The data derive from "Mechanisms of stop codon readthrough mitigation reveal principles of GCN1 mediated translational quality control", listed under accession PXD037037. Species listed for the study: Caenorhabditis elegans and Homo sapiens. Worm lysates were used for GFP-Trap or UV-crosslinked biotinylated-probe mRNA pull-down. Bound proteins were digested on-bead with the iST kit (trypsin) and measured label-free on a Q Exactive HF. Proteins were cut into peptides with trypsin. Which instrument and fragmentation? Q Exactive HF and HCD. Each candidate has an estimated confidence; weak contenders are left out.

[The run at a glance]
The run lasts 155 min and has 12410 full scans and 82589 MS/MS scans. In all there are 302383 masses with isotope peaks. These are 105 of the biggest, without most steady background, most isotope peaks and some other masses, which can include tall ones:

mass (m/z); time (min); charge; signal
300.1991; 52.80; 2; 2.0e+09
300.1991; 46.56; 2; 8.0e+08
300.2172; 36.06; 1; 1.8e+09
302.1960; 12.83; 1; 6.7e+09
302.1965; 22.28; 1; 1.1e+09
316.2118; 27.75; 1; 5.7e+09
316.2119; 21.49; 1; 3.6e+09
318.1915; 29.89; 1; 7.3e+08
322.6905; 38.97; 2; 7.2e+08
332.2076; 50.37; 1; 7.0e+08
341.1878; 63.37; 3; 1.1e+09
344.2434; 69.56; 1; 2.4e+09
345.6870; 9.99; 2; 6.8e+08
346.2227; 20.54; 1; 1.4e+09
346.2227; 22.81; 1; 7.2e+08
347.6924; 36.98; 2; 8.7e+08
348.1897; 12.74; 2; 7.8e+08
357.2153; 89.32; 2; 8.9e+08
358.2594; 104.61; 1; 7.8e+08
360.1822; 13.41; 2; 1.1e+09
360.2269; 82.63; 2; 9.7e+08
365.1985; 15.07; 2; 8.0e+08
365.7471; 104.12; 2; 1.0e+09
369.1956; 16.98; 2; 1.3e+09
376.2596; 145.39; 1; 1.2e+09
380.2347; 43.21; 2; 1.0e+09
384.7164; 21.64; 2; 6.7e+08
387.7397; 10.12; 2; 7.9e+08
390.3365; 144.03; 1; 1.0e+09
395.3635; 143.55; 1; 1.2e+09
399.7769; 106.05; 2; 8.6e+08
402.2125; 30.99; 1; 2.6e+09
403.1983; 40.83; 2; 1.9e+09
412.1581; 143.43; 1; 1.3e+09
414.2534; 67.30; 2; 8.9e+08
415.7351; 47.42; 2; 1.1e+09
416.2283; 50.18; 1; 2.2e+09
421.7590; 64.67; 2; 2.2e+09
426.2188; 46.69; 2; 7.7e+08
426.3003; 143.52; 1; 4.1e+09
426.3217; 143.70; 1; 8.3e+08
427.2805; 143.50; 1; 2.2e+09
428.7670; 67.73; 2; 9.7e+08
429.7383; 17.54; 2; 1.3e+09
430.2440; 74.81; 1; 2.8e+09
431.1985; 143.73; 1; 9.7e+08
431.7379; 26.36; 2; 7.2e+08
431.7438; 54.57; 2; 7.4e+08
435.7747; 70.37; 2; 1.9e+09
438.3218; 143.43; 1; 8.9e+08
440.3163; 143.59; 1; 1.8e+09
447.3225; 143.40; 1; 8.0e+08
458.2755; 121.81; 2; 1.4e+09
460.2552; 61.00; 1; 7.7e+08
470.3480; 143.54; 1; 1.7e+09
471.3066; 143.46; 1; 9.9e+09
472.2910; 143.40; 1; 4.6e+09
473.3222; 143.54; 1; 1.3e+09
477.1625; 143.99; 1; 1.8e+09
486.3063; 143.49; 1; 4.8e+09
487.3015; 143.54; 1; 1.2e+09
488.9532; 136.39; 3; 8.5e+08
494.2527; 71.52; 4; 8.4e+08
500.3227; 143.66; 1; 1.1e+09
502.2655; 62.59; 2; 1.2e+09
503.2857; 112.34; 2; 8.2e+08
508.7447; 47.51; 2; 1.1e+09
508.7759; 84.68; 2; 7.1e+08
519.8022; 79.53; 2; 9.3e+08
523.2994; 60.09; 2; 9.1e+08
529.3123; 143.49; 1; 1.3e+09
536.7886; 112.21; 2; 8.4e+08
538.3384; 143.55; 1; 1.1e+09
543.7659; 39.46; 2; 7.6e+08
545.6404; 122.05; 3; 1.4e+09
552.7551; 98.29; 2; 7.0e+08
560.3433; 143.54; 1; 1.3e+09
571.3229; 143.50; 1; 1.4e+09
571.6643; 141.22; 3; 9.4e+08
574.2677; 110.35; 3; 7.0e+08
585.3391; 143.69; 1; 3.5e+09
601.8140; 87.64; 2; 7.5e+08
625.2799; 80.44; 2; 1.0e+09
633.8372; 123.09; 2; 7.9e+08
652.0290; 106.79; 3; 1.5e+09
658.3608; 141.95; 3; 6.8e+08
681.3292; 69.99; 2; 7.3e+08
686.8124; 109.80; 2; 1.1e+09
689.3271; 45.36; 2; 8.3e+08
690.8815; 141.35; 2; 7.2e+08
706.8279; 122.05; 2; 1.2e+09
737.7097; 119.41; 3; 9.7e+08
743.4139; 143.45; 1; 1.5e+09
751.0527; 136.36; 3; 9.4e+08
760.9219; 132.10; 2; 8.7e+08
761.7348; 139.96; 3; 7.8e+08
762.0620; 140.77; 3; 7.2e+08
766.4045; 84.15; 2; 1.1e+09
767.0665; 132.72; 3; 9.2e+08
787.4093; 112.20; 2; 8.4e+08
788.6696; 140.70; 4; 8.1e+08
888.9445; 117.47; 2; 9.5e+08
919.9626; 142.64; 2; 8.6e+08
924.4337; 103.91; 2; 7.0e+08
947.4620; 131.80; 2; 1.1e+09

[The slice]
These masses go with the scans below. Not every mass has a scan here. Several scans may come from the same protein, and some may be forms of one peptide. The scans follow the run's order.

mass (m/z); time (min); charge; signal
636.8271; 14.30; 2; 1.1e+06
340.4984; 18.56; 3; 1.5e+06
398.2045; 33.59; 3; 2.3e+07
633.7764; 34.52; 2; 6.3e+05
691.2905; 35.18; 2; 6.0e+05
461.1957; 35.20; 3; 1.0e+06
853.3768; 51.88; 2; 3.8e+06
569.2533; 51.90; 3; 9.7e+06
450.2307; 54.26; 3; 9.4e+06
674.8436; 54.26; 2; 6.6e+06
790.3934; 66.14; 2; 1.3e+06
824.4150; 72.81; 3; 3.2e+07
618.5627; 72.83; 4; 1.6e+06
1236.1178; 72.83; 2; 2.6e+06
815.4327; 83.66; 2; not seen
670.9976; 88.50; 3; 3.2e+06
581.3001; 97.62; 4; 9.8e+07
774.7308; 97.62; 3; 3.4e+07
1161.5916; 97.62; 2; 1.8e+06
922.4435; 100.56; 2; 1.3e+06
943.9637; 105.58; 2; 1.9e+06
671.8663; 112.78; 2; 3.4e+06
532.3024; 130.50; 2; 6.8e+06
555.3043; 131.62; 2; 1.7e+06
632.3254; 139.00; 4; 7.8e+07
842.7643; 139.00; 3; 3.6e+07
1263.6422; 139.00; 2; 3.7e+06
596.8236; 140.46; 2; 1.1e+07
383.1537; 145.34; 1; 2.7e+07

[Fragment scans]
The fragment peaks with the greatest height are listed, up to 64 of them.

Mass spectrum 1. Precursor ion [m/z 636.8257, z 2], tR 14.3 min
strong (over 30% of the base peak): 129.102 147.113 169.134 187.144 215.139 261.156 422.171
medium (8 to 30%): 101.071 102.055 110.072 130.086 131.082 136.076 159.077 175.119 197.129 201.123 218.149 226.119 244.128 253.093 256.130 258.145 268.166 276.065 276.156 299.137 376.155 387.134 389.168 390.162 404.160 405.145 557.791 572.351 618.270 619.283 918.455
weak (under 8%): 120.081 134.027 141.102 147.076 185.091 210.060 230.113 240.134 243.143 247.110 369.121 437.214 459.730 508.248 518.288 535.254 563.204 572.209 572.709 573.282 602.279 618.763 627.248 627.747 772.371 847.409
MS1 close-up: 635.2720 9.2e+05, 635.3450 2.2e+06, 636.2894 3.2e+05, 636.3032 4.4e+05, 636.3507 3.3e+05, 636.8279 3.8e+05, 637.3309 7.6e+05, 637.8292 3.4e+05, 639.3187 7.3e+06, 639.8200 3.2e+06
Assigned peaks:
y10^2 557.791
y8 918.455
a2 131.082
b3 256.130
b2 159.077
Imm-Q 101.071
Imm-E 102.055
y7 847.409
y8^2 459.730
y1 147.076
y4 518.288
Sequence: SAPVAAEEKKDQ - 90%
Protein: Reticulon-like protein (ret-1, G5EDI2)

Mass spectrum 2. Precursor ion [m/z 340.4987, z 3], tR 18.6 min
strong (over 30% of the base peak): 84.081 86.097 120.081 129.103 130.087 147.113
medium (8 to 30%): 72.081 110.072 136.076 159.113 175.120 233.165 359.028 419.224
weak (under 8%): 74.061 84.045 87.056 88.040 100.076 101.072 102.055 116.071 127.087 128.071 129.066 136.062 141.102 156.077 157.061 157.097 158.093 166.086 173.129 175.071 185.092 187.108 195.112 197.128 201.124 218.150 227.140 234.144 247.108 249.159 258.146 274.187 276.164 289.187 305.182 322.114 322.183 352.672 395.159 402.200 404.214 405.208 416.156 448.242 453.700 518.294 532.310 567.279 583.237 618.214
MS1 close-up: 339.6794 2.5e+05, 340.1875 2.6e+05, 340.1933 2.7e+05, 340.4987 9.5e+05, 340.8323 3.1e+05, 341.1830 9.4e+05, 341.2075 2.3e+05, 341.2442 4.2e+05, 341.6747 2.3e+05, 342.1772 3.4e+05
Assigned peaks:
Imm-L/I 86.097
y1-H2O 129.103
y1 147.113
Imm-K-NH3 84.081
y1-NH3 130.087
Imm-Y 136.076
Imm-H 110.072
a2 173.129
y6^2 352.672
y1^2 74.061
y5 567.279
y2 218.150
y3 289.187
y4 404.214
y8^2 453.700
b2 201.124
internal-DHY 416.156
Imm-D 88.040
Sequence: ISDHYDAAK - 99%
Protein: THO complex subunit 2 (thoc-2, Q18033)

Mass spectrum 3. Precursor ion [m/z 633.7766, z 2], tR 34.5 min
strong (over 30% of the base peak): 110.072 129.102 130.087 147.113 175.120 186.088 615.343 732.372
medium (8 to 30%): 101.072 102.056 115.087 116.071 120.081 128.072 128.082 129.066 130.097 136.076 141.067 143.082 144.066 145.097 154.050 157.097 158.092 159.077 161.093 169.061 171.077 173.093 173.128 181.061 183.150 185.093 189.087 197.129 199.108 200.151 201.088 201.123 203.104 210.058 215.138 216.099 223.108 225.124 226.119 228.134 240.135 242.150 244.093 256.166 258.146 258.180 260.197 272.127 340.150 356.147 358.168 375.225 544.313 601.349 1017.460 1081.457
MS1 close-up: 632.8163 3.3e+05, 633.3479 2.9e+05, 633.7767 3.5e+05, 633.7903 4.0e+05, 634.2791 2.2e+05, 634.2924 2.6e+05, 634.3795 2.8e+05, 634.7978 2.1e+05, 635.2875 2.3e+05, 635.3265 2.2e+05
Assigned peaks:
y1 147.113
y1-H2O 129.102
b2 186.088
y6 732.372
y1-NH3 130.087
b2-NH3 169.061
Imm-Q 101.072
y2-NH3 258.146
y9 1081.457
a2 158.092
y9-CH4SO 1017.460
y6-NH3^2 358.168
Sequence: GQSM[Oxidation]DPSSWQK - 90%
Protein: Putative NipSnap protein K02D10.1 (K02D10.1, P34492)

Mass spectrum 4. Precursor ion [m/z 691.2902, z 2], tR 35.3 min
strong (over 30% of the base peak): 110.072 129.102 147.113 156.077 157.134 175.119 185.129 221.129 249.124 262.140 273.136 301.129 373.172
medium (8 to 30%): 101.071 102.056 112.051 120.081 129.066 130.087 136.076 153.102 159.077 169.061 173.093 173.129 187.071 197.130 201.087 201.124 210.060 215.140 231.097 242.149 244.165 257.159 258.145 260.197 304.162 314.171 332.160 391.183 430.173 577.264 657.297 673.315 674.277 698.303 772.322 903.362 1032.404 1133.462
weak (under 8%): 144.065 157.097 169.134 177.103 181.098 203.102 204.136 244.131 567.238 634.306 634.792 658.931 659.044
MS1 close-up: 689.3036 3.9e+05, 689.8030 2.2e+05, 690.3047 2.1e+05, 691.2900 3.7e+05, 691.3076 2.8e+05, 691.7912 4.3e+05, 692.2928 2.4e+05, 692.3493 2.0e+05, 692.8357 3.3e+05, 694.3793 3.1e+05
Assigned peaks:
a2 221.129
b2 249.124
Imm-H 110.072
y1 175.119
y5 657.297
Imm-F 120.081
y9 1133.462
Imm-E 102.056
y2 304.162
y7 903.362
y6 772.322
y8 1032.404
b3-H2O 332.160
y9^2 567.238
Sequence: TFTEMDSHEER - 99%
Protein: Probable coatomer subunit delta (copd-1, Q09236)

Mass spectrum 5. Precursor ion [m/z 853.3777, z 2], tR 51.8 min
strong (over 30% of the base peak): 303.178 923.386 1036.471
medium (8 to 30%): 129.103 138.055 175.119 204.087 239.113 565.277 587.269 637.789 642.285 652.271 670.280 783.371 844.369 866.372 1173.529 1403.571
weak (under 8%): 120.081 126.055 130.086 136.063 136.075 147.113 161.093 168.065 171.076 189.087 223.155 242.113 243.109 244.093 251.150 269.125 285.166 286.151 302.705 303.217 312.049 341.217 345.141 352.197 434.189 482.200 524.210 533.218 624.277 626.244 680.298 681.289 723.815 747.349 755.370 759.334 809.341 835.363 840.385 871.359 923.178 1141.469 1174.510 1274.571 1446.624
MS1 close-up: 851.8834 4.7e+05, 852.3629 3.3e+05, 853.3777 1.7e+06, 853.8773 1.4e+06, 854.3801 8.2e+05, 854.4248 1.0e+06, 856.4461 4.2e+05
Assigned peaks:
y2 303.178
y8 923.386
y9 1036.471
b7 670.280
y1 175.119
y10 1173.529
a7 642.285
y4 565.277
y10^2 587.269
y11^2 637.789
y7 866.372
b14 1403.571
b8 783.371
b7-H2O 652.271
internal-TH 239.113
precursor-H2O^2 844.369
y5 680.298
y2-NH3 286.151
y14^2 759.334
a8 755.370
b2 189.087
b3-H2O 242.113
internal-HL 251.150
b2-H2O 171.076
y11 1274.571
internal-DQ 244.093
y13 1446.624
y13^2 723.815
y2-H2O 285.166
y6 809.341
internal-HL-CO 223.155
internal-TAGD 345.141
b12 1141.469
b6 533.218
Imm-F 120.081
internal-THL 352.197
b9 840.385
a2 161.093
Sequence: STAGDTHLGGEDFDQR - 99%
Protein: Heat shock protein 70 (CELE_F44E5.4, G5ECU5)

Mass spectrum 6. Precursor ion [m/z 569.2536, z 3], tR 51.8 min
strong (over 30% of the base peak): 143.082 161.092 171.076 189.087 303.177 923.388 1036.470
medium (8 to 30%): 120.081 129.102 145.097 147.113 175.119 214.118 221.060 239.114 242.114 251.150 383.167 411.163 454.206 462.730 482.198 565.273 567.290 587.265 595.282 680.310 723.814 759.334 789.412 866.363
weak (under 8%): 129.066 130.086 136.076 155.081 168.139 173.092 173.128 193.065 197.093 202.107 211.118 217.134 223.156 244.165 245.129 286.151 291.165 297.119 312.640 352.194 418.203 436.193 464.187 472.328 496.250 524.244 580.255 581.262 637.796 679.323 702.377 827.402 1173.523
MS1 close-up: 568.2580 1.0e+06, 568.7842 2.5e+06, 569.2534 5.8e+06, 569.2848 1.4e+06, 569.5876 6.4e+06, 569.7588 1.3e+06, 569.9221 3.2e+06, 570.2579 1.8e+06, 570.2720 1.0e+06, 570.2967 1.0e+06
Same neutral mass as scan 5, at another charge and at about the same time. Recurring here: that scan's y7, y8, y9, y10, y10^2, y11^2, y13^2 and y14^2.
Assigned peaks:
y2 303.177
y8 923.388
a2 161.092
b2-H2O 171.076
y9 1036.470
b2 189.087
y14^2 759.334
y1 175.119
internal-TH 239.114
y4 565.273
Imm-F 120.081
y10^2 587.265
y5 680.310
internal-TA-CO 145.097
b3-H2O 242.114
internal-GDTH 411.163
y13^2 723.814
y7 866.363
internal-HL 251.150
y2-NH3 286.151
internal-HL-CO 223.156
internal-TA 173.092
y11^2 637.796
internal-TA-H2O 155.081
y10 1173.523
y3 418.203
internal-AG 129.066
internal-TH-CO 211.118
Sequence: STAGDTHLGGEDFDQR - 99%
Protein: Heat shock protein 70 (CELE_F44E5.4, G5ECU5)

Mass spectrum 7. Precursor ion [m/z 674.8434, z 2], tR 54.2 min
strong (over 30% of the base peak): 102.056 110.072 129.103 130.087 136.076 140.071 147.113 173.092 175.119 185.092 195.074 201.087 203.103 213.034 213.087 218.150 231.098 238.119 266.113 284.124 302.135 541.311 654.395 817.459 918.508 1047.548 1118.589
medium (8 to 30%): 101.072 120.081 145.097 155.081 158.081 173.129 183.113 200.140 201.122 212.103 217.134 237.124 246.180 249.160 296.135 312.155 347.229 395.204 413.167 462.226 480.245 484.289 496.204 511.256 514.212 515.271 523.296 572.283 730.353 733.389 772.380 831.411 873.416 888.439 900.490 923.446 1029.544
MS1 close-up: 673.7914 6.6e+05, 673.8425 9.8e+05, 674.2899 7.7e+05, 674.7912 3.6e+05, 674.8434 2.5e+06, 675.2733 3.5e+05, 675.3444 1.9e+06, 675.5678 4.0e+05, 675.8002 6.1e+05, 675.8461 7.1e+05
Assigned peaks:
b2-H2O 213.087
y1 147.113
y5 541.311
internal-AE 201.087
y8 918.508
Imm-Y 136.076
y1-H2O 129.103
b3-H2O 284.124
y6 654.395
y7 817.459
a2 203.103
a1 102.056
b2 231.098
Imm-H 110.072
y1-NH3 130.087
internal-TA 173.092
b3 302.135
y10 1118.589
y9 1047.548
internal-TV 201.122
internal-TV-CO 173.129
y3 347.229
y4 484.289
internal-TV-H2O 183.113
b5-H2O 514.212
y2 246.180
b4-H2O 413.167
internal-GHT 296.135
y9-H2O 1029.544
internal-TA-CO 145.097
y8-H2O 900.490
y9-H2O^2 515.271
internal-TA-H2O 155.081
y5-H2O 523.296
internal-GHTV 395.204
Sequence: ETAETYLGHTVK - 99%
Protein: Heat shock protein 70 (CELE_F44E5.4, G5ECU5)

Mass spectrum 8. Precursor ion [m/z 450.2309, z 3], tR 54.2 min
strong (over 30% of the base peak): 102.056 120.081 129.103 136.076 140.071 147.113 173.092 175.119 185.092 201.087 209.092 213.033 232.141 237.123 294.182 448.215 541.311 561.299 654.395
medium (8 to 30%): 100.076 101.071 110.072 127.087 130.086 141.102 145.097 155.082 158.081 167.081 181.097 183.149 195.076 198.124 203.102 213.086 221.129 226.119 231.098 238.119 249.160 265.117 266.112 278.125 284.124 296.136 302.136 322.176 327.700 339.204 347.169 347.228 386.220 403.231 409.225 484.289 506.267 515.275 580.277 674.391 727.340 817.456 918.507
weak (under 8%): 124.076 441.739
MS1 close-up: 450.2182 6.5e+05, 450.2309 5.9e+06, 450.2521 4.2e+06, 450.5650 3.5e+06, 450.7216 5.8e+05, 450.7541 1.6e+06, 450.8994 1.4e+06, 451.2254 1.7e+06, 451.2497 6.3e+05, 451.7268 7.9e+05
The same neutral mass as scan 7, in a different charge state and at about the same time. Shared peaks include that scan's b3, y1, y3, y4, y5, y6, y7 and y8.
Assigned peaks:
Imm-Y 136.076
y5 541.311
y6 654.395
y1 147.113
a1 102.056
y1-H2O 129.103
y1-NH3 130.086
Imm-H 110.072
b2-H2O 213.086
a2 203.102
y3 347.228
internal-GHT 296.136
y9-H2O^2 515.275
y7 817.456
b3-H2O 284.124
y6^2 327.700
y8 918.507
y4 484.289
b3 302.136
internal-GHT-H2O 278.125
b2 231.098
Sequence: ETAETYLGHTVK - 99%
Protein: Heat shock protein 70 (CELE_F44E5.4, G5ECU5)

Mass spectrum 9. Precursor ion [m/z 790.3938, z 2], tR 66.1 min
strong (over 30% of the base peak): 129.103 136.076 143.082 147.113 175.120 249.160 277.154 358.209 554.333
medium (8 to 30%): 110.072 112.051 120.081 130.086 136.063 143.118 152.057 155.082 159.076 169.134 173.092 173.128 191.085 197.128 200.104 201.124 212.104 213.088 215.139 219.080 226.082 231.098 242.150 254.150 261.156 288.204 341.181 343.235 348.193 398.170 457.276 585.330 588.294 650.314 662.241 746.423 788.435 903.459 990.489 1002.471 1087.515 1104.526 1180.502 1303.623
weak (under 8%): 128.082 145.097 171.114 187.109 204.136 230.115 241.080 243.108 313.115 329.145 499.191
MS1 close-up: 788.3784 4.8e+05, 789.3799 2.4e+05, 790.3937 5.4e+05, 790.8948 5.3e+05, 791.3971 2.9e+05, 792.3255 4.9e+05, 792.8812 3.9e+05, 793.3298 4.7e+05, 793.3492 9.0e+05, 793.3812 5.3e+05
Assigned peaks:
y3 358.209
Imm-Y 136.076
a2 249.160
y1-H2O 129.103
y1 147.113
b2 277.154
y5 554.333
y1-NH3 130.086
internal-PN 212.104
y2 261.156
internal-PV-CO 169.134
y4 457.276
y9 990.489
y10 1104.526
internal-AQ 200.104
y7 788.435
internal-PV 197.128
y3-NH3 341.181
y8 903.459
b3 348.193
y12 1303.623
y10-NH3 1087.515
internal-QN 243.108
Sequence: IYAQNSDYAPVPNK - 99%
Protein: THO complex subunit 2 (thoc-2, Q18033)

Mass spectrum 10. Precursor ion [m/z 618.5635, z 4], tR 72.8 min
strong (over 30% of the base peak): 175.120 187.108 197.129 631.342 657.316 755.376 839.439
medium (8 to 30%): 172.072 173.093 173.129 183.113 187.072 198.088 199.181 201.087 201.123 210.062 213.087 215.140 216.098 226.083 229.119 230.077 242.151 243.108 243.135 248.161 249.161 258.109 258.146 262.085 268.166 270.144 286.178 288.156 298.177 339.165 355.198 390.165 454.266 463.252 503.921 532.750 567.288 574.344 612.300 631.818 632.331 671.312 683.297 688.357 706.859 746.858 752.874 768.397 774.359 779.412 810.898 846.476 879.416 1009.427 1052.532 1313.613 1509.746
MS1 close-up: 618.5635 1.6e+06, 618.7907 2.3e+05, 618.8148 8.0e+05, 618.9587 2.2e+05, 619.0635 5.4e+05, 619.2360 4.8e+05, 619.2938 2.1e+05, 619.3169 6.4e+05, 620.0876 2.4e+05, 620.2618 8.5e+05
Assigned peaks:
b2 187.108
y6 631.342
y14^2 755.376
y12^2 657.316
internal-PV 197.129
y8 839.439
y7 768.397
b4-H2O 355.198
internal-VT 201.123
internal-SSSQ 390.165
b3 286.178
y14^3 503.921
internal-SQ 216.098
y2 248.161
y12 1313.613
b3-H2O 268.166
internal-PVT 298.177
internal-VT-CO 173.129
internal-PAT 270.144
y4 463.252
b5-H2O 454.266
y14 1509.746
internal-SVT 288.156
y3-NH3^2 173.093
y15-NH3^2 810.898
internal-TC[Carbamidomethyl] 262.085
y13^2 706.859
internal-VT-H2O 183.113
internal-SQ-H2O 198.088
y14-NH3^2 746.858
Sequence: SVVSVTSSSQPVTC[Carbamidomethyl]NVAHPATNTK - 90%

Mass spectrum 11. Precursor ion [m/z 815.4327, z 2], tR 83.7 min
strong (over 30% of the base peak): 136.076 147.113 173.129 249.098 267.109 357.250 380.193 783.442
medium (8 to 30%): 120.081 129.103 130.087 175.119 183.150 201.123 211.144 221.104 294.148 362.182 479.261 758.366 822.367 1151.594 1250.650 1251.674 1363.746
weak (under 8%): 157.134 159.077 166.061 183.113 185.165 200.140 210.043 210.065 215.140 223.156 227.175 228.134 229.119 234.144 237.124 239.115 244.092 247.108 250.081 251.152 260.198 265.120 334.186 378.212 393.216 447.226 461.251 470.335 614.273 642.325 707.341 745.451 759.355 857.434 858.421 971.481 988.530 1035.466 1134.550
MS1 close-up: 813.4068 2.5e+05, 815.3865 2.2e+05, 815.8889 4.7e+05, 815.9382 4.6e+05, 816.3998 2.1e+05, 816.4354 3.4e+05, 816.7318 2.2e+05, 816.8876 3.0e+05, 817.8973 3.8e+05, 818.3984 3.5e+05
Assigned peaks:
b2 267.109
b3 380.193
b2-H2O 249.098
y3 357.250
Imm-Y 136.076
y1 147.113
b3-H2O 362.182
y1-H2O 129.103
y10 1151.594
y1-NH3 130.087
y12 1363.746
internal-LP-CO 183.150
b4 479.261
internal-LP 211.144
y9 988.530
internal-HI-CO 223.156
y4 470.335
y2 260.198
a2 239.115
internal-HI 251.152
b4-H2O 461.251
y7 745.451
internal-TL 215.140
internal-NE 244.092
b5 642.325
Sequence: EHIVYNESSTLPLK - 99%
Protein: THO complex subunit 2 (thoc-2, Q18033)

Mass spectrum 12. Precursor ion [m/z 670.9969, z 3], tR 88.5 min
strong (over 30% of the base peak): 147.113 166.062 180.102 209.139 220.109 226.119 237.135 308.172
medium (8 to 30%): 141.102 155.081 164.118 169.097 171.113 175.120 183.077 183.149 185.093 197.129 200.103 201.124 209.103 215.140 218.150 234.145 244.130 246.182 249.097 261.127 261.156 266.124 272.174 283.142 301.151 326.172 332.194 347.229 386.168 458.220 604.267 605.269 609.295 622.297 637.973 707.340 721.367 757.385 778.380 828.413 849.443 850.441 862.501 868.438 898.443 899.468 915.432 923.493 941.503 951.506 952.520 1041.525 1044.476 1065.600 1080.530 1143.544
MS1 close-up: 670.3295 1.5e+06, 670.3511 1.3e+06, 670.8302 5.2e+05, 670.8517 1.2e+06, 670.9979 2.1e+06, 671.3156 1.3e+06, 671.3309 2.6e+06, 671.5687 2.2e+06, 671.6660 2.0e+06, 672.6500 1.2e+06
Assigned peaks: no assignments
Sequence: no peptide assigned

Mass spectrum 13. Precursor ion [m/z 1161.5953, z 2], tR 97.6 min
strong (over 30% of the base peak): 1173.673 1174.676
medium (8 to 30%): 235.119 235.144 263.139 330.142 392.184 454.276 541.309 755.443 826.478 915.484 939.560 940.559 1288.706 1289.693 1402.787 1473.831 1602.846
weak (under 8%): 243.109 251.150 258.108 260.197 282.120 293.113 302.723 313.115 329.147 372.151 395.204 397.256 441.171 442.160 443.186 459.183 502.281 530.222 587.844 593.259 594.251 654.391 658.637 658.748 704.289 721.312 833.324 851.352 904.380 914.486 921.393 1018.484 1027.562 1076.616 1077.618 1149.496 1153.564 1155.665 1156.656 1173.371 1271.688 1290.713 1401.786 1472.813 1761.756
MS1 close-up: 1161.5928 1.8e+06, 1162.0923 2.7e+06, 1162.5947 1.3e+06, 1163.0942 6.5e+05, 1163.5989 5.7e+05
Assigned peaks:
y11 1173.673
a2 235.144
b2 263.139
y5 541.309
y8 826.478
y12 1288.706
b3 392.184
y7 755.443
y9 M+1 940.559
y9 939.560
internal-SNQ 330.142
internal-PH 235.119
y4 454.276
internal-ESNQ 459.183
internal-YE 293.113
y11-NH3 1156.656
y3 397.256
b6-NH3 704.289
y10 M+1 1077.618
y14 1472.813
b6 721.312
y10 1076.616
y2 260.197
y11-H2O 1155.665
internal-NQ 243.109
internal-HL 251.150
y6 654.391
b7-NH3 833.324
b8 921.393
internal-QE 258.108
internal-NQEA 443.186
y13 1401.786
b10 1149.496
internal-NQE 372.151
b5 593.259
internal-ISGH 395.204
internal-SGH 282.120
internal-QEA 329.147
y12-NH3 1271.688
Sequence: VYESNQEAIDPHLATISGHLK - 99%
Protein: Reticulon-like protein (ret-1, G5EDI2)

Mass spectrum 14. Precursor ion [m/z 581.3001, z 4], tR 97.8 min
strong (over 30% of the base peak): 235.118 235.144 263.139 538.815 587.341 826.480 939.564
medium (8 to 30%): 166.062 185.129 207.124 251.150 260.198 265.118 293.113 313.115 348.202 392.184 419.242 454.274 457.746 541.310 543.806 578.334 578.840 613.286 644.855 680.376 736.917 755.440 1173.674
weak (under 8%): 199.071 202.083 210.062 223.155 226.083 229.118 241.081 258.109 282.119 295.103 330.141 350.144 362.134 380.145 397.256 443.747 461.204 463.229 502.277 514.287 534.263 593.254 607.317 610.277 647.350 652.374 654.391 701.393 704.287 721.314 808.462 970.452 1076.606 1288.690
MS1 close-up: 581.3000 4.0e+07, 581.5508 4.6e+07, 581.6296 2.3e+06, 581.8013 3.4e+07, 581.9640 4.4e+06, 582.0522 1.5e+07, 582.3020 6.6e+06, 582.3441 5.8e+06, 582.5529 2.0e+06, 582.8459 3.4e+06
The same neutral mass as scan 13, at another charge and at about the same time. Shared peaks include that scan's y5, y6, y7, y8, y9, y10, y11 and y12.
Assigned peaks:
y11^2 587.341
internal-PH 235.118
a2 235.144
y8 826.480
y9 939.564
b2 263.139
y10^2 538.815
y5 541.310
y7 755.440
internal-HL 251.150
internal-PH-CO 207.124
b3 392.184
y14^2 736.917
internal-YE 293.113
y11 1173.674
internal-PHL 348.202
internal-YE-CO 265.118
y2 260.198
internal-PHLA 419.242
y11-H2O^2 M+1 578.840
y11-H2O^2 578.334
y4 454.274
internal-AI 185.129
y12^2 644.855
internal-SNQ 330.141
y6 654.391
internal-HL-CO 223.155
internal-SN 202.083
b4-H2O 461.204
internal-ID 229.118
y10 1076.606
internal-SGH 282.119
internal-QE 258.109
internal-IDPH 463.229
y3 397.256
y13^2 701.393
internal-DPH 350.144
b6 721.314
y8-H2O 808.462
internal-YES-H2O 362.134
b6-NH3 704.287
internal-YES 380.145
b5 593.254
y12 1288.690
Sequence: VYESNQEAIDPHLATISGHLK - 99%
Protein: Reticulon-like protein (ret-1, G5EDI2)

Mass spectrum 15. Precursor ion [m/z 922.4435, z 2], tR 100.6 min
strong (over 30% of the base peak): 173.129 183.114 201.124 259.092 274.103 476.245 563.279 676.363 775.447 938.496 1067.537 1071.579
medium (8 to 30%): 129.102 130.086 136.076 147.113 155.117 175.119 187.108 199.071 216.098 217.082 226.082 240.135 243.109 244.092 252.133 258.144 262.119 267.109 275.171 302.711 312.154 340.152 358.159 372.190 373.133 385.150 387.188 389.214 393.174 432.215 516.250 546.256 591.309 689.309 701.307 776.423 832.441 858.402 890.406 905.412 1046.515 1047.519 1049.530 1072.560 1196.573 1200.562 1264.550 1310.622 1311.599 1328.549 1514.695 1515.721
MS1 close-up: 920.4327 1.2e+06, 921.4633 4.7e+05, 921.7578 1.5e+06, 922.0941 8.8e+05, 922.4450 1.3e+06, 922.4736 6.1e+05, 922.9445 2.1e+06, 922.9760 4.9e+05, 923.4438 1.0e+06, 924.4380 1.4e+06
Assigned peaks:
y5 563.279
y6 676.363
y4 476.245
b2 201.124
y8 938.496
b2-H2O 183.114
a2 173.129
y9 1067.537
internal-SEG 274.103
internal-EE 259.092
Imm-Y 136.076
y11 1310.622
y1 147.113
internal-NE 244.092
b3-H2O 312.154
y3 389.214
y1-H2O 129.102
y10 1196.573
internal-SE 217.082
y2 275.171
y1-NH3 130.086
y2-NH3 258.144
b5-H2O 516.250
internal-NEE 373.133
y5-NH3 546.256
internal-SE-H2O 199.071
internal-NE-CO 216.098
b4 387.188
internal-FN 262.119
y3-NH3 372.190
y9-H2O 1049.530
internal-NQ 243.109
internal-NE-H2O 226.082
Sequence: LSEGFNEEYVLSSNQK - 99%
Protein: THO complex subunit 2 (thoc-2, Q18033)

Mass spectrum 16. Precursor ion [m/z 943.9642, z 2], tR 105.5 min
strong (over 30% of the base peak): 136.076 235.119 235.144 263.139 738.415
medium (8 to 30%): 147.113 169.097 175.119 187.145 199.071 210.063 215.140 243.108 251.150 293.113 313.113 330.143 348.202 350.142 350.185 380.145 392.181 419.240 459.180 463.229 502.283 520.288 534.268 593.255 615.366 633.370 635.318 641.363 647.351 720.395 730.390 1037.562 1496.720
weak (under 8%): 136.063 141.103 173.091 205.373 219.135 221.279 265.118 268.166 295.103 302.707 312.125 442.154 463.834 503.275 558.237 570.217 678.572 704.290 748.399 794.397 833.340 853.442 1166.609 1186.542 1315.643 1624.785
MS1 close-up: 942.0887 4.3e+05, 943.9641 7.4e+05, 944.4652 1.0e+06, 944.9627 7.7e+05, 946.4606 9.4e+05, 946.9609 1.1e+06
Relative to scan 14, this peptide measures about 435.26 Da lighter. The peaks in common include scan 14's b2, b3 and b5. Shifted by that mass: that scan's y6 to 219.135 (y2 here), y10 to 641.363 (y6 here), y11 to 738.415 (y7 here), y12 to 853.442 (y8 here).
Assigned peaks:
a2 235.144
y7 738.415
Imm-Y 136.076
b2 263.139
internal-PH 235.119
internal-YE 293.113
internal-PHLAT 520.288
internal-PHL 348.202
b3 392.181
internal-PHLATI 633.370
internal-PHLA 419.240
y6 641.363
internal-SNQ 330.143
b5 593.255
internal-IDPH 463.229
internal-TI-CO 187.145
y10 1037.562
internal-NQ 243.108
internal-HL 251.150
internal-TI 215.140
internal-YES 380.145
b6-NH3 704.290
y11 1166.609
b7-NH3 833.340
internal-YE-CO 265.118
y8 853.442
y15 1624.785
internal-AT 173.091
y2 219.135
Sequence: VYESNQEAIDPHLATIS - 99%
Protein: Reticulon-like protein (ret-1, G5EDI2)

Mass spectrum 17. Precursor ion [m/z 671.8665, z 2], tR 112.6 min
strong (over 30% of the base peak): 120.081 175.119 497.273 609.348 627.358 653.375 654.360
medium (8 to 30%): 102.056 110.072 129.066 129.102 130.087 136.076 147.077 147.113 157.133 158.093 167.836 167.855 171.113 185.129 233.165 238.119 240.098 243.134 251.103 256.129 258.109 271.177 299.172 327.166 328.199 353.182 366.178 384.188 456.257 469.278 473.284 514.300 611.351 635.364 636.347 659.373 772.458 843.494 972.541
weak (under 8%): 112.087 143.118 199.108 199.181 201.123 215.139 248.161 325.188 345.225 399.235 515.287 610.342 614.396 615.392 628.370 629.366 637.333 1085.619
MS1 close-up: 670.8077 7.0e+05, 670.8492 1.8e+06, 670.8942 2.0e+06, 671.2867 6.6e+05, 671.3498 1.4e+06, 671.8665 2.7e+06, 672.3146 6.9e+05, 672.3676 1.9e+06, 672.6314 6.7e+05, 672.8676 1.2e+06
Assigned peaks:
b2 258.109
b2-H2O 240.098
y1 147.113
y7 659.373
y1-H2O 129.102
a1 102.056
b3-H2O 353.182
y9 843.494
y10 972.541
y1-NH3 130.087
y8 772.458
y11 1085.619
Sequence: EQIEALGGGDLLK - 90%
Protein: THO complex subunit 2 (thoc-2, Q18033)

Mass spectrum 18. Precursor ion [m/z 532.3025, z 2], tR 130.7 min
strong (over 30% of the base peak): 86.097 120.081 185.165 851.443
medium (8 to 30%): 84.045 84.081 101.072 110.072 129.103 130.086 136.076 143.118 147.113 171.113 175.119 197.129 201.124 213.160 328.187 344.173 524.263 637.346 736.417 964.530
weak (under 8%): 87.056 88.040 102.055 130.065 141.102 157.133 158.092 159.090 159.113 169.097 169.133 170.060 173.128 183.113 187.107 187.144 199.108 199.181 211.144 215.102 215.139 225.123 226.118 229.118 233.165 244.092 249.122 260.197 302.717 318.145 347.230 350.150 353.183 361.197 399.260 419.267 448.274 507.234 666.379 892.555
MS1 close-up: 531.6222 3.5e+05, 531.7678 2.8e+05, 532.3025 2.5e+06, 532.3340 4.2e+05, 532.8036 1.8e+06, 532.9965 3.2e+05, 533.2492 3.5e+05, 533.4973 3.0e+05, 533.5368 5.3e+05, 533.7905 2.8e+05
Assigned peaks:
Imm-L/I 86.097
a2 185.165
y6 851.443
b3 328.187
b2 213.160
y1 175.119
y4 637.346
y5 736.417
Imm-Y 136.076
y3 524.263
y2-NH3 344.173
internal-LD-CO 201.124
y7 964.530
internal-DV-CO 187.107
y2 361.197
Imm-W 159.090
internal-LD 229.118
y3-NH3 507.234
y1-NH3 158.092
internal-DV 215.102
internal-YW 350.150
Imm-D 88.040
Sequence: VLDVIYWR - 99%
Protein: Reticulon-like protein (ret-1, G5EDI2)

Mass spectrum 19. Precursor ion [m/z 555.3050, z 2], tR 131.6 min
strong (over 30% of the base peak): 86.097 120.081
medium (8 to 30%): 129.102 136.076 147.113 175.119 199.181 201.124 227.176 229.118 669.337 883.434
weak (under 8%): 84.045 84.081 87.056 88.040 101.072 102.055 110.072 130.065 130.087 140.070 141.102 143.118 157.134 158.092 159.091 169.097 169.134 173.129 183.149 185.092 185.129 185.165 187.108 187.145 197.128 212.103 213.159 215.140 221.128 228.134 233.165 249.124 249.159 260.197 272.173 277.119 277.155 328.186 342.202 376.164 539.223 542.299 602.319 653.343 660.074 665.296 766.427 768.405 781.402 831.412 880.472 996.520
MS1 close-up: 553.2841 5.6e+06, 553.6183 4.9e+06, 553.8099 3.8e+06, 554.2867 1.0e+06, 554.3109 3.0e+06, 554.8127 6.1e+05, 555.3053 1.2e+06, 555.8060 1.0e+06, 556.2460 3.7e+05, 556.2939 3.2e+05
Assigned peaks:
Imm-L/I 86.097
a2 199.181
y6 883.434
internal-LD-CO 201.124
y1 175.119
Imm-Y 136.076
b2 227.176
y4 669.337
internal-LD 229.118
b3 342.202
y5 768.405
y2-NH3 376.164
internal-IY-CO 249.159
Imm-W 159.091
y7 996.520
internal-VI-CO 185.165
internal-LDV 328.186
internal-IY 277.155
internal-VI 213.159
y3-NH3 539.223
y1-NH3 158.092
Imm-D 88.040
Sequence: ILDVIYW[Dioxidation]R - 90%
Protein: a variant or close relative of Reticulon-like protein (ret-1, G5EDI2)

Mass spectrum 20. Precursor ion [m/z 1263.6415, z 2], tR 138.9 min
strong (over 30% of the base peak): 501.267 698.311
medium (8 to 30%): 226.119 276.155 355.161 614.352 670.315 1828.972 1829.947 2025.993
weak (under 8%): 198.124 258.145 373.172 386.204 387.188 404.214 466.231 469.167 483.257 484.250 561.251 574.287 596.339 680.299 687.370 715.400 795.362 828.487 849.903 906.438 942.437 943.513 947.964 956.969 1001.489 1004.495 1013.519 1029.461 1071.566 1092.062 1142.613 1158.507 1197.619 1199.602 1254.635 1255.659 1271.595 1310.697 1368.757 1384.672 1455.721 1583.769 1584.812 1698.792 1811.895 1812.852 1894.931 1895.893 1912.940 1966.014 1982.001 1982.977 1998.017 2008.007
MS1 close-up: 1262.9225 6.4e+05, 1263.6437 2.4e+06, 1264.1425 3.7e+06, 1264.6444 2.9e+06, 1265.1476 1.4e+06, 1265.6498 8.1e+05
Assigned peaks:
y4 501.267
b6 698.311
b18 2025.993
internal-PQE 355.161
y16 1828.972
internal-PQ 226.119
y5 614.352
a6 670.315
y2 276.155
b18-H2O 2008.007
b12 1384.672
b11 1271.595
b6-H2O 680.299
y7 828.487
b13 1455.721
b15 1698.792
y6 715.400
y4-H2O 483.257
b15^2 849.903
y3-NH3 387.188
b17 1912.940
a18 1998.017
b10 1158.507
y2-H2O 258.145
b17-H2O 1894.931
b16 1811.895
precursor-H2O^2 1254.635
y10 1142.613
b8 942.437
y3 404.214
b14 1583.769
y8 943.513
b5 561.251
internal-PFSEI 574.287
b17-NH3 1895.893
b17^2 956.969
b17-H2O^2 947.964
y4-NH3 484.250
y3-H2O 386.204
b18^2 1013.519
y9 1071.566
b7 795.362
b16^2 906.438
b9 1029.461
internal-PQ-CO 198.124
y12 1368.757
y21^2 1199.602
internal-DSEH 469.167
b18-H2O^2 1004.495
y17 1966.014
internal-PFSEIL 687.370
y5-H2O 596.339
Sequence: KTDSEHPFSEILAQDLTLPQEK - 99%
Protein: Reticulon-like protein (ret-1, G5EDI2)

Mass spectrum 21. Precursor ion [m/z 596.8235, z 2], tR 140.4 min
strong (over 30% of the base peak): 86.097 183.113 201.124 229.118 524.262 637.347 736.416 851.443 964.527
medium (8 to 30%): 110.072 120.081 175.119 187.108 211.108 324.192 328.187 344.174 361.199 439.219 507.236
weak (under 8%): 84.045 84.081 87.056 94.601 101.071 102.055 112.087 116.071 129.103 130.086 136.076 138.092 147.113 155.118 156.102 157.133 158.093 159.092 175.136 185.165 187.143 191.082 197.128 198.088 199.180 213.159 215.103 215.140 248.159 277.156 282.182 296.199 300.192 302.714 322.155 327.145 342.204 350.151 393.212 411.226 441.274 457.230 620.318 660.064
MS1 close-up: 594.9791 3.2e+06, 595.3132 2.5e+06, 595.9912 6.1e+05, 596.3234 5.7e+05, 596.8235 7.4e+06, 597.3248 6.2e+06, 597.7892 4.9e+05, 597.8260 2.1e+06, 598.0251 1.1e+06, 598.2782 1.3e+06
Against scan 18, this peptide measures about 129.04 Da heavier. Recurring here: scan 18's y1, y2, y3, y4, y5, y6 and y7. Moved by the same mass: that scan's b2 to 342.204 (b3 here), b3 to 457.230 (b4 here).
Assigned peaks:
a2 201.124
Imm-L/I 86.097
b2 229.118
y6 851.443
y4 637.347
y7 964.527
y5 736.416
y3 524.262
y1 175.119
internal-VLD 328.187
b4-H2O 439.219
y2-NH3 344.174
b2-H2O 211.108
y2 361.199
y3-NH3 507.236
b3-H2O 324.192
internal-DV-CO 187.108
a1 102.055
Imm-Y 136.076
internal-VL-CO 185.165
internal-YW 350.151
Imm-W 159.092
internal-DV 215.103
Imm-E-H2O 84.045
internal-VL 213.159
internal-YW-CO 322.155
b4 457.230
y1-NH3 158.093
y4-NH3 620.318
b3 342.204
internal-LDVI 441.274
internal-IY 277.156
Imm-R-NH3 112.087
Sequence: EVLDVIYWR - 99%
Protein: a variant or close relative of Reticulon-like protein (ret-1, G5EDI2)

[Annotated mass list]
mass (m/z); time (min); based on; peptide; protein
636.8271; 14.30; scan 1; SAPVAAEEKKDQ; ret-1
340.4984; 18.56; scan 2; ISDHYDAAK; thoc-2
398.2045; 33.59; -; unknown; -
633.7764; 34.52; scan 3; GQSM[Oxidation]DPSSWQK; K02D10.1
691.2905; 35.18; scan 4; TFTEMDSHEER; copd-1
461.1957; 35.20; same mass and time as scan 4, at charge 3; TFTEMDSHEER; copd-1
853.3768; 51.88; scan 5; STAGDTHLGGEDFDQR; Heat shock protein 70 (G5ECU5)
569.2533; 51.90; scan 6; STAGDTHLGGEDFDQR; Heat shock protein 70 (G5ECU5)
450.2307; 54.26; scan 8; ETAETYLGHTVK; Heat shock protein 70 (G5ECU5)
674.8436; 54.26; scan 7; ETAETYLGHTVK; Heat shock protein 70 (G5ECU5)
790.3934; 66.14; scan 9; IYAQNSDYAPVPNK; thoc-2
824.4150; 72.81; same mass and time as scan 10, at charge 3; SVVSVTSSSQPVTC[Carbamidomethyl]NVAHPATNTK; -
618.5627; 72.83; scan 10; SVVSVTSSSQPVTC[Carbamidomethyl]NVAHPATNTK; -
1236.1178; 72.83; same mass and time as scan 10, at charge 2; SVVSVTSSSQPVTC[Carbamidomethyl]NVAHPATNTK; -
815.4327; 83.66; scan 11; EHIVYNESSTLPLK; thoc-2
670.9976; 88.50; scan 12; unknown; -
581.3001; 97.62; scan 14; VYESNQEAIDPHLATISGHLK; ret-1
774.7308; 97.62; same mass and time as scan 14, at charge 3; VYESNQEAIDPHLATISGHLK; ret-1
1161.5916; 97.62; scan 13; VYESNQEAIDPHLATISGHLK; ret-1
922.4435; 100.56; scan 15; LSEGFNEEYVLSSNQK; thoc-2
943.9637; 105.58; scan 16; VYESNQEAIDPHLATIS; ret-1
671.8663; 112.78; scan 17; EQIEALGGGDLLK; thoc-2
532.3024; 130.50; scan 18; VLDVIYWR; ret-1
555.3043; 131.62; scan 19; ILDVIYW[Dioxidation]R; a variant or close relative of ret-1
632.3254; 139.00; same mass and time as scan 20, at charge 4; KTDSEHPFSEILAQDLTLPQEK; ret-1
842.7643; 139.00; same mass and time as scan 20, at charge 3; KTDSEHPFSEILAQDLTLPQEK; ret-1
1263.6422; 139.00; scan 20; KTDSEHPFSEILAQDLTLPQEK; ret-1
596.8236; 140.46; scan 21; EVLDVIYWR; a variant or close relative of ret-1
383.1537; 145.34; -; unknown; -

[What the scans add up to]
- Scans 1, 13, 14, 16, 18, 19, 20 and 21: 7 peptides of Reticulon-like protein (ret-1, G5EDI2) or of its close relatives.
- Scans 2, 9, 11, 15 and 17: 5 peptides of THO complex subunit 2 (thoc-2, Q18033). These scans cover residues 313-328, 679-691, 732-745, 807-815 and 1149-1162 of its 1437 residues.
- Scans 5, 6, 7 and 8: 2 peptides of Heat shock protein 70 (CELE_F44E5.4, G5ECU5). These scans cover residues 129-140 and 222-237 of its 645 residues.